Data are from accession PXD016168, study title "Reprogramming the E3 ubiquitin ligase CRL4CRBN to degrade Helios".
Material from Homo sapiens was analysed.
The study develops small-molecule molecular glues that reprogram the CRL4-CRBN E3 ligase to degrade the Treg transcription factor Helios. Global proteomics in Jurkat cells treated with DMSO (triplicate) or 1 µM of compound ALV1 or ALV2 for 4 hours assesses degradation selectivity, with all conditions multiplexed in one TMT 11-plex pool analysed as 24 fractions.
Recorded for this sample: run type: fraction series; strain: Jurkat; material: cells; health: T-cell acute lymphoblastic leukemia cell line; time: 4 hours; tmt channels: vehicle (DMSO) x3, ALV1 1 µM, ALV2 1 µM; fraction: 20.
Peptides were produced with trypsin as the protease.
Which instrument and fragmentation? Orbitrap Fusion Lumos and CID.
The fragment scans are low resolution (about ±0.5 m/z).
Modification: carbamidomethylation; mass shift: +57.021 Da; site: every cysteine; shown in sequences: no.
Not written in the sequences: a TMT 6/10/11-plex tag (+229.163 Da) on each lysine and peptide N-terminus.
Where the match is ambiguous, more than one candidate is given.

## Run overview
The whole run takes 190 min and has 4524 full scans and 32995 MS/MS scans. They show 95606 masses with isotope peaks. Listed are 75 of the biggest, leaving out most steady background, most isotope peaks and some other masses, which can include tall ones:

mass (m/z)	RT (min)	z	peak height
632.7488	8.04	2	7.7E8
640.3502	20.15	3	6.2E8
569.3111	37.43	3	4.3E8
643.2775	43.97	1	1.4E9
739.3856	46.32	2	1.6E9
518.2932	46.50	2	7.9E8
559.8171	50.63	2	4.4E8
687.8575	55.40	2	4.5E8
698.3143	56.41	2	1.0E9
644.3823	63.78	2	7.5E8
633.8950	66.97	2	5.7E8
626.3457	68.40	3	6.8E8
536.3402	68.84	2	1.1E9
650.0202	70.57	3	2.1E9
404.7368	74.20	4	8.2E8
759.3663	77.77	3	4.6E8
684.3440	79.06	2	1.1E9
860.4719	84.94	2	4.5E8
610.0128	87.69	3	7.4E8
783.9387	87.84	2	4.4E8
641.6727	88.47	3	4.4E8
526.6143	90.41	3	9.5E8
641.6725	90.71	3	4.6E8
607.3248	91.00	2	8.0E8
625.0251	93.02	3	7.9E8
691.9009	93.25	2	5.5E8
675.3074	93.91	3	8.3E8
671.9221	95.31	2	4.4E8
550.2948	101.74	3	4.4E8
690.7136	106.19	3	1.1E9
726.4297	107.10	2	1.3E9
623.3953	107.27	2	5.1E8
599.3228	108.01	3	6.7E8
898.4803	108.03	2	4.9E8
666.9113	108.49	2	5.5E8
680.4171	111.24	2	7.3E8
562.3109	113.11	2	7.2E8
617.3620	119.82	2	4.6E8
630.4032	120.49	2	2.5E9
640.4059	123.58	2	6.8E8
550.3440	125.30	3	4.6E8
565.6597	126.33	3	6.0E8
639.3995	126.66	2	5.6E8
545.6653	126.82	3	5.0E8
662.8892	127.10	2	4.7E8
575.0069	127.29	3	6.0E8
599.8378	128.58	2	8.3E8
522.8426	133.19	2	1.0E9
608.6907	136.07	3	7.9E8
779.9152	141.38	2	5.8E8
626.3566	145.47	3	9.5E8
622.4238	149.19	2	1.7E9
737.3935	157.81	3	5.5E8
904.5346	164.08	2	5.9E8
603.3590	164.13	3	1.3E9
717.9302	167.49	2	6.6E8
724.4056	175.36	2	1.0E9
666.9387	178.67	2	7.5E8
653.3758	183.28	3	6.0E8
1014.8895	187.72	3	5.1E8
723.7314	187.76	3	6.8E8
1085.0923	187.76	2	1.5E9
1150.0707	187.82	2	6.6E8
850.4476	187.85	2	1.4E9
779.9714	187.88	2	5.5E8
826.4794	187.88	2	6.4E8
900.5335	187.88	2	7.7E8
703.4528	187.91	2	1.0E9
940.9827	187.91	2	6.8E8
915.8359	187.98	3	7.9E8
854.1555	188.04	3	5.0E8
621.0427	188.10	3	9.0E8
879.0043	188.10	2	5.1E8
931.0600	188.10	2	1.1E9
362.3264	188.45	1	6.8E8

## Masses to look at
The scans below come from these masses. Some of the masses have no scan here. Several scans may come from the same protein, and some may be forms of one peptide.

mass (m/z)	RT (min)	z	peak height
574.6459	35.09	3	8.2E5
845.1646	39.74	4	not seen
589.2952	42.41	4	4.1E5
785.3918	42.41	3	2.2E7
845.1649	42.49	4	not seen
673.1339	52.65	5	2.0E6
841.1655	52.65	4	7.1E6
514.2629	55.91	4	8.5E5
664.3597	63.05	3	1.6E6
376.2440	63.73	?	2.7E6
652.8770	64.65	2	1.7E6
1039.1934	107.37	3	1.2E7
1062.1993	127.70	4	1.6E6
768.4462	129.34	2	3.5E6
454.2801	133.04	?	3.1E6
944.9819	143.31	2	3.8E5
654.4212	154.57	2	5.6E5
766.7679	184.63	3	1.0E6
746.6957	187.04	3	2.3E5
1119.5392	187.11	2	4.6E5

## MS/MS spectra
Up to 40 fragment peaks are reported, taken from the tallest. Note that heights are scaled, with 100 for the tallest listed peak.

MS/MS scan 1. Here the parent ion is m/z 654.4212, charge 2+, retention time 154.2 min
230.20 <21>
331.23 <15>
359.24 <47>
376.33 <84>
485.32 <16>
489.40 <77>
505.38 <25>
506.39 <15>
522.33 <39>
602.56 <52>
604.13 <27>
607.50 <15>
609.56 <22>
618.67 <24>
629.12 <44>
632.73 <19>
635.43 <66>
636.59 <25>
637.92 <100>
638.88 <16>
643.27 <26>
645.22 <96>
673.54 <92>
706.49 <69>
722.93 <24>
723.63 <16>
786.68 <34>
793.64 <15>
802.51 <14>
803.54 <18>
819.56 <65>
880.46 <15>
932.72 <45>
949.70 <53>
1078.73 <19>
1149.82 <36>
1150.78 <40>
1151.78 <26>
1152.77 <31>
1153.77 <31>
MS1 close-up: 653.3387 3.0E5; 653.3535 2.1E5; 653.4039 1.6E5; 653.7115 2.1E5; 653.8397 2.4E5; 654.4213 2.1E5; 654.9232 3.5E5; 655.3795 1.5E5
Peak identities: 331.23 a1 | 359.24 b1 | 376.33 y1 | 489.40 y2 | 522.33 b2 | 602.56 y3 | 607.50 a3 | 635.43 b3 | 636.59 b3 isotope | 645.22 p-H2O^2 | 673.54 y4 | 706.49 b4 | 786.68 y5 | 819.56 b5 | 932.72 b6 | 949.70 y6
Ranked matches:
#1 EYLAILK - very strong

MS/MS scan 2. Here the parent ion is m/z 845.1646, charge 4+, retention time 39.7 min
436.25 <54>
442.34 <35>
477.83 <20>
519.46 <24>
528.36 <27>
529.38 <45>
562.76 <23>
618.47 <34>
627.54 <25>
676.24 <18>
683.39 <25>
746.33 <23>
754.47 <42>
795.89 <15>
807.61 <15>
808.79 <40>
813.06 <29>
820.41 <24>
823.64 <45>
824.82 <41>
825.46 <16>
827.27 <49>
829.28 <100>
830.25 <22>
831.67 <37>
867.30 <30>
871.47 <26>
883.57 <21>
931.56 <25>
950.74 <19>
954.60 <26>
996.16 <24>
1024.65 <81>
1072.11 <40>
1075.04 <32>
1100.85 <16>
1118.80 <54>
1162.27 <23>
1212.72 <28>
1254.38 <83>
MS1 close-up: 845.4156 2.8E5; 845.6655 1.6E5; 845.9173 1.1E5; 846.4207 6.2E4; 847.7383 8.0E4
Peak identities: 436.25 y5^2 | 477.83 b8^2 | 528.36 b9^2 | 529.38 b3 | 618.47 y9^2 | 627.54 y3 | 683.39 b5 | 746.33 y19^3 | 754.47 b6 | 808.79 y21^3 | 823.64 b15^2 or y13^2 | 867.30 y14^2 or b16^2 | 871.47 y5 | 883.57 b7 | 931.56 y15^2 | 950.74 y26^3 | 954.60 b8 | 996.16 y16^2 | 1024.65 y17^2 | 1072.11 b20^2 | 1075.04 y18^2 | 1118.80 y19^2 | 1162.27 y20^2 | 1212.72 y21^2 | 1254.38 b24^2
Ranked matches:
#1 VAEPGAEATSSTGEESGSEHPPAVPM[Oxidation]HNK - very strong

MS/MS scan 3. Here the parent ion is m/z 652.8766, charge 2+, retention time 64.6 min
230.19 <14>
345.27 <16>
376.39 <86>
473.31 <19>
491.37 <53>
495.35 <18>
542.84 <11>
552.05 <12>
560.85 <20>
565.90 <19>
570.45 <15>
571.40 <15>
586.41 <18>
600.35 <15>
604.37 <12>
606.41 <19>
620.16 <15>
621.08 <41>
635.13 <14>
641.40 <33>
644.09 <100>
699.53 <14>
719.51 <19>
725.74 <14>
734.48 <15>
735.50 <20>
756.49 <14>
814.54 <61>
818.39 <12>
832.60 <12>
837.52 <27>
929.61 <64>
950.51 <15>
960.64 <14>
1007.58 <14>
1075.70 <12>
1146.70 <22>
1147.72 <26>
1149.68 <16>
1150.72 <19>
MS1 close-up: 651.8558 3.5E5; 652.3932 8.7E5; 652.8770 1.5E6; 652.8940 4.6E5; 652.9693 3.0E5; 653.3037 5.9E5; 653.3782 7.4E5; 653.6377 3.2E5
Peak identities: 345.27 b1 | 376.39 y1 | 473.31 b2 | 491.37 y2 | 586.41 b3 | 606.41 y3 | 644.09 p-H2O^2 | 699.53 b4 | 719.51 y4 | 814.54 b5 | 832.60 y5 | 929.61 b6 | 960.64 y6
Ranked matches:
#1 DQLLDDK - very strong

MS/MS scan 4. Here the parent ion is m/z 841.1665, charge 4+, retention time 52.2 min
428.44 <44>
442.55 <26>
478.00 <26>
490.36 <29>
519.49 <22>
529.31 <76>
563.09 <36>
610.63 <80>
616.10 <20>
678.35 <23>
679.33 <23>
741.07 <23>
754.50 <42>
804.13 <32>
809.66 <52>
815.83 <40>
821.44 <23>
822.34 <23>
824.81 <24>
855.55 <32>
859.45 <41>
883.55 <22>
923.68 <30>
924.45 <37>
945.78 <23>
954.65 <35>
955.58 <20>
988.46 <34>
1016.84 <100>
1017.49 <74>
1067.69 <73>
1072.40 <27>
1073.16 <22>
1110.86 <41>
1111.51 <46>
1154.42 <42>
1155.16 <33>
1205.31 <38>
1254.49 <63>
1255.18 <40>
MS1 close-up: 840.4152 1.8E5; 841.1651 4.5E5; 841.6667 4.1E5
Relative to scan 2, this peptide measures about 15.99 Da lighter. The peaks in common include scan 2's b3, b6, b7, b20^2 and b24^2. Moved by the same mass, divided by the ion's charge: scan 2's y5 to 855.55, y5^2 to 428.44, y15^2 to 923.68, y17^2 to 1016.84, y19^2 to 1110.86.
Peak identities: 428.44 y5^2 | 442.55 b7^2 | 478.00 y6^2 or b8^2 | 490.36 y2 | 529.31 b3 | 616.10 y15^3 | 678.35 y17^3 | 741.07 y19^3 | 754.50 b6 | 821.44 y22-H2O^3 or y22-NH3^3 | 855.55 y5 | 883.55 b7 | 923.68 y15^2 | 954.65 y6 | 955.58 y6 isotope | 988.46 y16^2 or y27^3 | 1016.84 y17^2 | 1072.40 b20^2 | 1110.86 y19^2 | 1154.42 y20^2 | 1254.49 b24^2
Ranked matches:
#1 VAEPGAEATSSTGEESGSEHPPAVPMHNK - very strong

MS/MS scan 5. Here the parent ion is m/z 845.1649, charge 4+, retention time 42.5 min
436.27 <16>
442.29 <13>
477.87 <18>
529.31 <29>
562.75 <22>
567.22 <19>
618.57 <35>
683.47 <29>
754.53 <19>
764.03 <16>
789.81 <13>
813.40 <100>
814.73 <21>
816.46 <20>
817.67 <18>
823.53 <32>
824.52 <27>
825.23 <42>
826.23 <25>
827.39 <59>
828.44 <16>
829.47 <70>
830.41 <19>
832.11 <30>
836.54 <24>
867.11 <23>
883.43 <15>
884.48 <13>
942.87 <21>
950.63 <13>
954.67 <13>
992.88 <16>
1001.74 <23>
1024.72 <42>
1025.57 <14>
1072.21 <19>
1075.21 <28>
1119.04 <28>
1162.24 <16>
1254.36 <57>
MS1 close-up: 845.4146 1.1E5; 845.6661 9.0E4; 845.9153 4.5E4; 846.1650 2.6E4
Same precursor as scan 2, but 3 min later. Recurring here: scan 2's b20^2, b24^2, y5^2, y9^2, y17^2, y18^2, y20^2 and y26^3.
Peak identities: 436.27 y5^2 | 529.31 b3 | 618.57 y9^2 | 683.47 b5 | 754.53 b6 | 823.53 b15^2 | 867.11 y14^2 or b16^2 | 883.43 b7 | 950.63 y26^3 | 954.67 b8 | 1001.74 b28^3 | 1024.72 y17^2 | 1072.21 b20^2 | 1075.21 y18^2 | 1162.24 y20^2 | 1254.36 b24^2
Ranked matches:
#1 VAEPGAEATSSTGEESGSEHPPAVPM[Oxidation]HNK - strong

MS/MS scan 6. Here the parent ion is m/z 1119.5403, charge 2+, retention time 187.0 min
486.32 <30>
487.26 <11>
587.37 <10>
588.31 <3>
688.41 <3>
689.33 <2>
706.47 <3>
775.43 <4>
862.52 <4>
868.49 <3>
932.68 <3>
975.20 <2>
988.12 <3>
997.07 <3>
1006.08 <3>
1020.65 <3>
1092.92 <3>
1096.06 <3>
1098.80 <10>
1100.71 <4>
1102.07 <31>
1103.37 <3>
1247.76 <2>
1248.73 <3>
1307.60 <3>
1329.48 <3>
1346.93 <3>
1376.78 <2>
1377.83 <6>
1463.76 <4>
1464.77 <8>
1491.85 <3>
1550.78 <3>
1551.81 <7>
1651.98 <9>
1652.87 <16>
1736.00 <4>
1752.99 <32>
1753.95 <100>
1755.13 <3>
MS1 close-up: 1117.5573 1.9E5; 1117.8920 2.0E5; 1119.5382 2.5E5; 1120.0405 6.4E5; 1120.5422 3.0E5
Peak identities: 486.32 y4 | 487.26 y4 isotope | 587.37 y5 | 588.31 y5 isotope | 775.43 y7 | 862.52 y8 | 932.68 b6 | 1100.71 b8-H2O | 1247.76 b9 | 1376.78 b10 | 1463.76 b11 | 1651.98 b13 | 1752.99 b14
Ranked matches:
#1 IEESPFSVEESSTTPCPL - strong

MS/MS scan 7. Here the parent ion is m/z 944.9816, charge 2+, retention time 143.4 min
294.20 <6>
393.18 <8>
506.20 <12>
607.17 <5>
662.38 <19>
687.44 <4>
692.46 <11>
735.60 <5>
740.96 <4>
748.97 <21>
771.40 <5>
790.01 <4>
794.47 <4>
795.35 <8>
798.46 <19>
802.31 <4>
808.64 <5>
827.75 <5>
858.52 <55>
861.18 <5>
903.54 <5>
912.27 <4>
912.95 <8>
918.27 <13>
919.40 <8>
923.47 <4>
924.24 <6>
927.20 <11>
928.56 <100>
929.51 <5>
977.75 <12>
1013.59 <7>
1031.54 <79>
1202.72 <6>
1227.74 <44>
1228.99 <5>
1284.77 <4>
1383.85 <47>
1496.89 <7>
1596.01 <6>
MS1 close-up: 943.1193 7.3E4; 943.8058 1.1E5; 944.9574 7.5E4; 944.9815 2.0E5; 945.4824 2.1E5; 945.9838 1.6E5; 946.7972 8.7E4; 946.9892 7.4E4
Peak identities: 294.20 y2 | 393.18 y3 | 506.20 y4 | 662.38 y6 | 687.44 b4 | 858.52 y8 | 903.54 b6 | 1013.59 b7-H2O | 1031.54 b7 | 1202.72 y11 | 1227.74 b9 | 1284.77 b10 | 1383.85 b11 | 1496.89 b12 | 1596.01 b13
Ranked matches:
#1 ESLQDTQPVGVLVDC - very strong

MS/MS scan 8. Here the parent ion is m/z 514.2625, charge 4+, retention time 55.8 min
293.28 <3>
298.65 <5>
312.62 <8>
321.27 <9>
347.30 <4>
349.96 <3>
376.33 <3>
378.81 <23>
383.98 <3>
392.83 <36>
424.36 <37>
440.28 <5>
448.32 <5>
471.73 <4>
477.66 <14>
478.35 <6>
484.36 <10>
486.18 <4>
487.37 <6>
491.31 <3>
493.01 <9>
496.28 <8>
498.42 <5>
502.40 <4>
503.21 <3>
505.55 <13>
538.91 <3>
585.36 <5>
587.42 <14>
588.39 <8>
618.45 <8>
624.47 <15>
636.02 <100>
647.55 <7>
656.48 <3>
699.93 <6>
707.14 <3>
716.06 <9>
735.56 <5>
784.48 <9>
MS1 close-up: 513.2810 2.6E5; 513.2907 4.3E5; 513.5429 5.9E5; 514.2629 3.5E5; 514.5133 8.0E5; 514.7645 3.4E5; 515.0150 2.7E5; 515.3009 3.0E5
Peak identities: 392.83 b5^2 | 424.36 y11^3 | 448.32 y3 | 477.66 y12^3 | 487.37 b3 | 538.91 y9^2 | 585.36 y4 | 587.42 y10^2 | 618.45 b10^2 | 624.47 b4 | 636.02 y11^2 | 656.48 y5 | 699.93 b11^2 | 716.06 y12^2 | 735.56 b12^2 | 784.48 b5 or y13^2
Ranked matches:
#1 GISHCPPSGLYAHLCR - very strong

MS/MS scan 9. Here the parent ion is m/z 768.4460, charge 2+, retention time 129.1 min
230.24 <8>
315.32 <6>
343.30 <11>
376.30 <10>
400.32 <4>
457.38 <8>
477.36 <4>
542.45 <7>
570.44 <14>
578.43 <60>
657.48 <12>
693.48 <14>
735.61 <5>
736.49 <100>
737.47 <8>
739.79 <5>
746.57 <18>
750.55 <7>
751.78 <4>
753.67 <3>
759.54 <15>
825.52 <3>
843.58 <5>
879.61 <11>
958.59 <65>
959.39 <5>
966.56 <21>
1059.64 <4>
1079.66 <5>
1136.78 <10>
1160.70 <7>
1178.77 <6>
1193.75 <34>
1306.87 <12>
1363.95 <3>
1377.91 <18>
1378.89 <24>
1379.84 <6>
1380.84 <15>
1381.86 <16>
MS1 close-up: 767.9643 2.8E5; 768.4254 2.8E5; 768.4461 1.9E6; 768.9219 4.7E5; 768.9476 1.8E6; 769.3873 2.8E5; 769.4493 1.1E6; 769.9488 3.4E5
Peak identities: 315.32 a1 | 343.30 b1 | 376.30 y1 | 400.32 b2 | 457.38 b3 | 477.36 y2 | 542.45 a4 | 570.44 b4 | 578.43 y3 | 657.48 b5 | 693.48 y4 | 759.54 p-H2O^2 | 825.52 b6-H2O | 843.58 b6 | 879.61 y5 | 958.59 b7 | 966.56 y6 | 1059.64 b8 | 1079.66 y7 | 1136.78 y8 | 1160.70 b9 | 1193.75 y9
Ranked matches:
#1 IGGLSWDTTK - very strong

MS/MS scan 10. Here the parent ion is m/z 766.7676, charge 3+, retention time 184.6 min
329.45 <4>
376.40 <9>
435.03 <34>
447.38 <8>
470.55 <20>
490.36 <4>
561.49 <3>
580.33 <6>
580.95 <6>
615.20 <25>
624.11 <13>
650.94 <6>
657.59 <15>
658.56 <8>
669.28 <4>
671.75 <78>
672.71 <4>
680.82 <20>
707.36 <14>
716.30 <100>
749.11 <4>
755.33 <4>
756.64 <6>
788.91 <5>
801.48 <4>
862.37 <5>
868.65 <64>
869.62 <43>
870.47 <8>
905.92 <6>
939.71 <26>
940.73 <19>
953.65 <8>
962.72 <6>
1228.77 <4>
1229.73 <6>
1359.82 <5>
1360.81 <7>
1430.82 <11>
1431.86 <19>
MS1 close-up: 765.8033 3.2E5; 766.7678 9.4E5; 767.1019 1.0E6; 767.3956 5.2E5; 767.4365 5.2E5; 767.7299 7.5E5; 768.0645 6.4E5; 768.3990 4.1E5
Peak identities: 329.45 y4^2 | 376.40 y1 | 435.03 y6^2 | 447.38 y2 | 470.55 y7^2 | 561.49 y9-H2O^2 | 580.33 b8^2 | 615.20 b9-H2O^2 | 624.11 b9^2 | 657.59 y4 | 658.56 y4 isotope | 671.75 b10-H2O^2 | 680.82 b10^2 | 707.36 b11-H2O^2 or b11-NH3^2 | 716.30 b11^2 | 801.48 b5 | 868.65 y6 | 869.62 y6 isotope | 939.71 y7 | 940.73 y7 isotope | 1228.77 b9-H2O | 1229.73 b9-NH3 | 1359.82 b10 | 1430.82 b11
Ranked matches:
#1 NLASWTQESIAPNPLAK - strong

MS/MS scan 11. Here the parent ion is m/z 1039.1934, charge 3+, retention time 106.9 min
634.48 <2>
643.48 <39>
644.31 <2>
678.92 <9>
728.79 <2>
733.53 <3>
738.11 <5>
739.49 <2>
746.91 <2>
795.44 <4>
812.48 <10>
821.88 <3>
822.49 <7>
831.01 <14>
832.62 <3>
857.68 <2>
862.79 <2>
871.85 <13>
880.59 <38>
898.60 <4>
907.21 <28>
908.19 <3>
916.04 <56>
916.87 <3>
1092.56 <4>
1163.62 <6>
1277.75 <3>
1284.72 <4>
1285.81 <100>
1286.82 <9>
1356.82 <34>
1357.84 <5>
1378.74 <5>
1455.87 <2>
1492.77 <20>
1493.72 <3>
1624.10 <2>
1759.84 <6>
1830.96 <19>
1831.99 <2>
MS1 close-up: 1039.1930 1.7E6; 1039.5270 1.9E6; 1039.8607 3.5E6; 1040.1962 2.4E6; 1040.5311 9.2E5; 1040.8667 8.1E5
Peak identities: 634.48 y3 | 643.48 y9^2 | 678.92 y10^2 | 733.53 y4 | 738.11 b13-H2O^2 | 746.91 b13^2 | 795.44 b14^2 | 812.48 y13^2 | 821.88 b15-H2O^2 | 831.01 b15^2 | 832.62 y5 | 880.59 b16^2 | 907.21 b17-H2O^2 | 916.04 b17^2 | 1092.56 b9 | 1163.62 b10 | 1285.81 y9 | 1356.82 y10 | 1357.84 y10 isotope | 1378.74 b12 | 1455.87 y11 | 1492.77 b13 | 1493.72 b13 isotope | 1624.10 y13 | 1759.84 b16 | 1830.96 b17 | 1831.99 b17 isotope
Ranked matches:
#1 EGQESSSSAANTNPAVAPPCVVVEEK - strong

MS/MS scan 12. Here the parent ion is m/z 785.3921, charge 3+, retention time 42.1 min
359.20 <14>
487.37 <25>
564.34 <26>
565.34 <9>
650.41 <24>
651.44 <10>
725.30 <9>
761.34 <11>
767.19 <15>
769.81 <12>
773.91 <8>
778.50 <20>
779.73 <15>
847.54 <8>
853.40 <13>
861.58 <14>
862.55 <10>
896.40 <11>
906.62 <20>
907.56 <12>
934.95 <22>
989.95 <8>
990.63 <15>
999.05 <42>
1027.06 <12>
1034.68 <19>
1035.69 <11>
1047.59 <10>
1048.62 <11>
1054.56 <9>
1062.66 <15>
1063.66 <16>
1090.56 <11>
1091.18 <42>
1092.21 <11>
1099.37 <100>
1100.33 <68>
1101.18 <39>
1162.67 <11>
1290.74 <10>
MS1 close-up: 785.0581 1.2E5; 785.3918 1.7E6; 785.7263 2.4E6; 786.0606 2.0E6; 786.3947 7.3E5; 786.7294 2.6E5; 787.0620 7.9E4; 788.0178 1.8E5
Peak identities: 359.20 b1 | 487.37 b2 | 564.34 y6 | 565.34 y6 isotope | 650.41 b3 | 651.44 b3 isotope | 725.30 y13^2 | 778.50 b4 | 853.40 y15^2 | 896.40 b12^2 | 906.62 b5 | 907.56 b5 isotope | 934.95 y16^2 | 1034.68 b6 | 1035.69 b6 isotope | 1047.59 y10-NH3 | 1090.56 b17^2 | 1162.67 b7 | 1290.74 b8
Ranked matches:
#1 EQYQQQQQWGSR[Methyl]GGFAGR - strong

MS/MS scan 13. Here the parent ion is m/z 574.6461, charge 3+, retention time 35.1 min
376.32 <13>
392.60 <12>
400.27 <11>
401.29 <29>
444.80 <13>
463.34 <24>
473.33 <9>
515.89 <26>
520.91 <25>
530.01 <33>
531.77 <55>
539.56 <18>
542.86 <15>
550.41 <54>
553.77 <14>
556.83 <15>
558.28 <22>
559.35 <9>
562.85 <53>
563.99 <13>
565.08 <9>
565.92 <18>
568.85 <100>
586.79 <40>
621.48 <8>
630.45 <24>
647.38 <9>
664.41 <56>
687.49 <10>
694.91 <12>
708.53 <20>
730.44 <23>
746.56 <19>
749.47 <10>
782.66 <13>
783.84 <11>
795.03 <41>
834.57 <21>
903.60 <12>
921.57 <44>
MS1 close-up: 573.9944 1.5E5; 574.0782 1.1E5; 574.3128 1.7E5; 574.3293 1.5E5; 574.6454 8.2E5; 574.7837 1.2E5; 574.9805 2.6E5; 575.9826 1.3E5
Peak identities: 376.32 y1 | 401.29 y5^2 | 444.80 y6^2 | 463.34 y2 | 473.33 b2 | 520.91 b7-H2O^2 | 530.01 b7^2 | 550.41 y3 | 586.79 b8^2 | 621.48 b9-H2O^2 | 630.45 b9^2 | 647.38 y4-NH3 | 664.41 y4 | 687.49 b4 | 834.57 b5 | 921.57 b6
Ranked matches:
#1 NEITFSHNSSK - very strong

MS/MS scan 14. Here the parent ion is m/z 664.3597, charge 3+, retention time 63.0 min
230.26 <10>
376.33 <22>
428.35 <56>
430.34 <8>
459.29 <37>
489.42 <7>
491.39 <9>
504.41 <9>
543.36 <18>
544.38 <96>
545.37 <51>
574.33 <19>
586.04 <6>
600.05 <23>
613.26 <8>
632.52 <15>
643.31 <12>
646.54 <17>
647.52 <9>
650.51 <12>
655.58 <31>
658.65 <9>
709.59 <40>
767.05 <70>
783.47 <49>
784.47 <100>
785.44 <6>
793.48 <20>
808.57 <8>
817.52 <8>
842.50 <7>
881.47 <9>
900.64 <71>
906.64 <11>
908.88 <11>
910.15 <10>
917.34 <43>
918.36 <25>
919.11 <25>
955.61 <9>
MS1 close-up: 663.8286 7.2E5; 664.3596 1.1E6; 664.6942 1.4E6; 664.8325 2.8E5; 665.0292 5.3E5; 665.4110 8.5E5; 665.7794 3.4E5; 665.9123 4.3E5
Peak identities: 230.26 b2^2 | 376.33 y1 | 430.34 b5^2 | 459.29 b2 | 504.41 y2 | 543.36 b7^2 | 574.33 b3 | 600.05 b8^2 | 655.58 b9-H2O^2 | 658.65 p-H2O^3 | 709.59 y9^2 | 767.05 y10^2 | 793.48 y4 | 808.57 b11^2 | 842.50 b5-NH3 | 906.64 y5
Ranked matches:
#1 NDDREILLECQK - very strong

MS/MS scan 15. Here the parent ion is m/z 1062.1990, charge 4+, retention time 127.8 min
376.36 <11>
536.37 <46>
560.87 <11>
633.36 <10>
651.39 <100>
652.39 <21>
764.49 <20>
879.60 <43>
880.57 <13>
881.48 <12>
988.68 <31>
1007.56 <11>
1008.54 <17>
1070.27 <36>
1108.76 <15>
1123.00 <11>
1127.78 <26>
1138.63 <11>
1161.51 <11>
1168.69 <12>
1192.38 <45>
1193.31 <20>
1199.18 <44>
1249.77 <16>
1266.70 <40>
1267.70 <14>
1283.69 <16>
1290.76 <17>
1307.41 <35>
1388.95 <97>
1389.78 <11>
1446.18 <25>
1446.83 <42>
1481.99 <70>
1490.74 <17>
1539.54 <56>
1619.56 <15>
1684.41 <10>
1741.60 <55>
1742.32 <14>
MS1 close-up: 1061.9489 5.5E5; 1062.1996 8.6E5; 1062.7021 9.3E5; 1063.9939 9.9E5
Peak identities: 376.36 y1 | 536.37 y2 | 633.36 y3-H2O | 651.39 y3 | 652.39 y3 isotope | 764.49 y4 | 879.60 y5 | 880.57 y5 isotope | 1007.56 b7-H2O | 1008.54 y6 | 1070.27 b16^2 | 1138.63 b8 | 1168.69 y7 | 1192.38 b18^2 | 1283.69 y8 | 1307.41 b20^2 | 1388.95 b21^2 | 1446.83 b22^2 | 1481.99 b23^2 | 1539.54 b24^2 | 1619.56 b25^2 | 1684.41 b26^2 | 1741.60 b27^2
Ranked matches:
#1 YQQTMGSLQ[Deamidated]PLCHSDYDEDDYDADCEDIDCK - weak
#2 YQQTMGSLQPLCHSDYDEDDYDADCEDIDCK with an M+1 precursor - weak

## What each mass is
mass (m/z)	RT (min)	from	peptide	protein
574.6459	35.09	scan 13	NEITFSHNSSK	CASP8AP2
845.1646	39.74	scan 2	VAEPGAEATSSTGEESGSEHPPAVPM[Oxidation]HNK	RRP1B
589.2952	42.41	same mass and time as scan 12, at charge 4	EQYQQQQQWGSR[Methyl]GGFAGR	HNRNPD
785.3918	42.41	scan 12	EQYQQQQQWGSR[Methyl]GGFAGR	HNRNPD
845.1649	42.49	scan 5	VAEPGAEATSSTGEESGSEHPPAVPM[Oxidation]HNK	RRP1B
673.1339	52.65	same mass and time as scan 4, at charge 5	VAEPGAEATSSTGEESGSEHPPAVPMHNK	RRP1B
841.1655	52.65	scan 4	VAEPGAEATSSTGEESGSEHPPAVPMHNK	RRP1B
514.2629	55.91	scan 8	GISHCPPSGLYAHLCR	ESPL1
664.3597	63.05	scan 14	NDDREILLECQK	CASP8AP2
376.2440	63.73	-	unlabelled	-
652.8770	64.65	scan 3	DQLLDDK	ESPL1
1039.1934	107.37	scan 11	EGQESSSSAANTNPAVAPPCVVVEEK	SFSWAP
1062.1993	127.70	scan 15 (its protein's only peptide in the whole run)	YQQTMGSLQ[Deamidated]PLCHSDYDEDDYDADCEDIDCK (uncertain)	TAF1 (rests on one peptide)
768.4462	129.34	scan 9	IGGLSWDTTK	HNRNPD
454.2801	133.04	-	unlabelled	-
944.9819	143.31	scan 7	ESLQDTQPVGVLVDC	NAT10
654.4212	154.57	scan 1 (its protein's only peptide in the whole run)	EYLAILK	ASPM (rests on one peptide)
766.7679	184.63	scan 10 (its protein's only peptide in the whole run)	NLASWTQESIAPNPLAK	OSCP1 (rests on one peptide)
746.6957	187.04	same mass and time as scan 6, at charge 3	IEESPFSVEESSTTPCPL	SFSWAP
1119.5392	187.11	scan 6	IEESPFSVEESSTTPCPL	SFSWAP

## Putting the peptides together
- Scans 3 and 8: 2 peptides of Separin (ESPL1, Q14674). These scans cover residues 671-677 and 1587-1602 of its 2120 residues.
- Scans 6 and 11: 2 peptides of Splicing factor, suppressor of white-apricot homolog (SFSWAP, Q12872). These scans cover residues 612-637 and 706-723 of its 951 residues.
- Scans 9 and 12: 2 peptides of Heterogeneous nuclear ribonucleoprotein D0 (HNRNPD, Q14103). These scans cover residues 101-110 and 261-278 of its 355 residues.
- Scans 13 and 14: 2 peptides of CASP8-associated protein 2 (CASP8AP2, Q9UKL3). These scans cover residues 395-405 and 1932-1943 of its 1982 residues.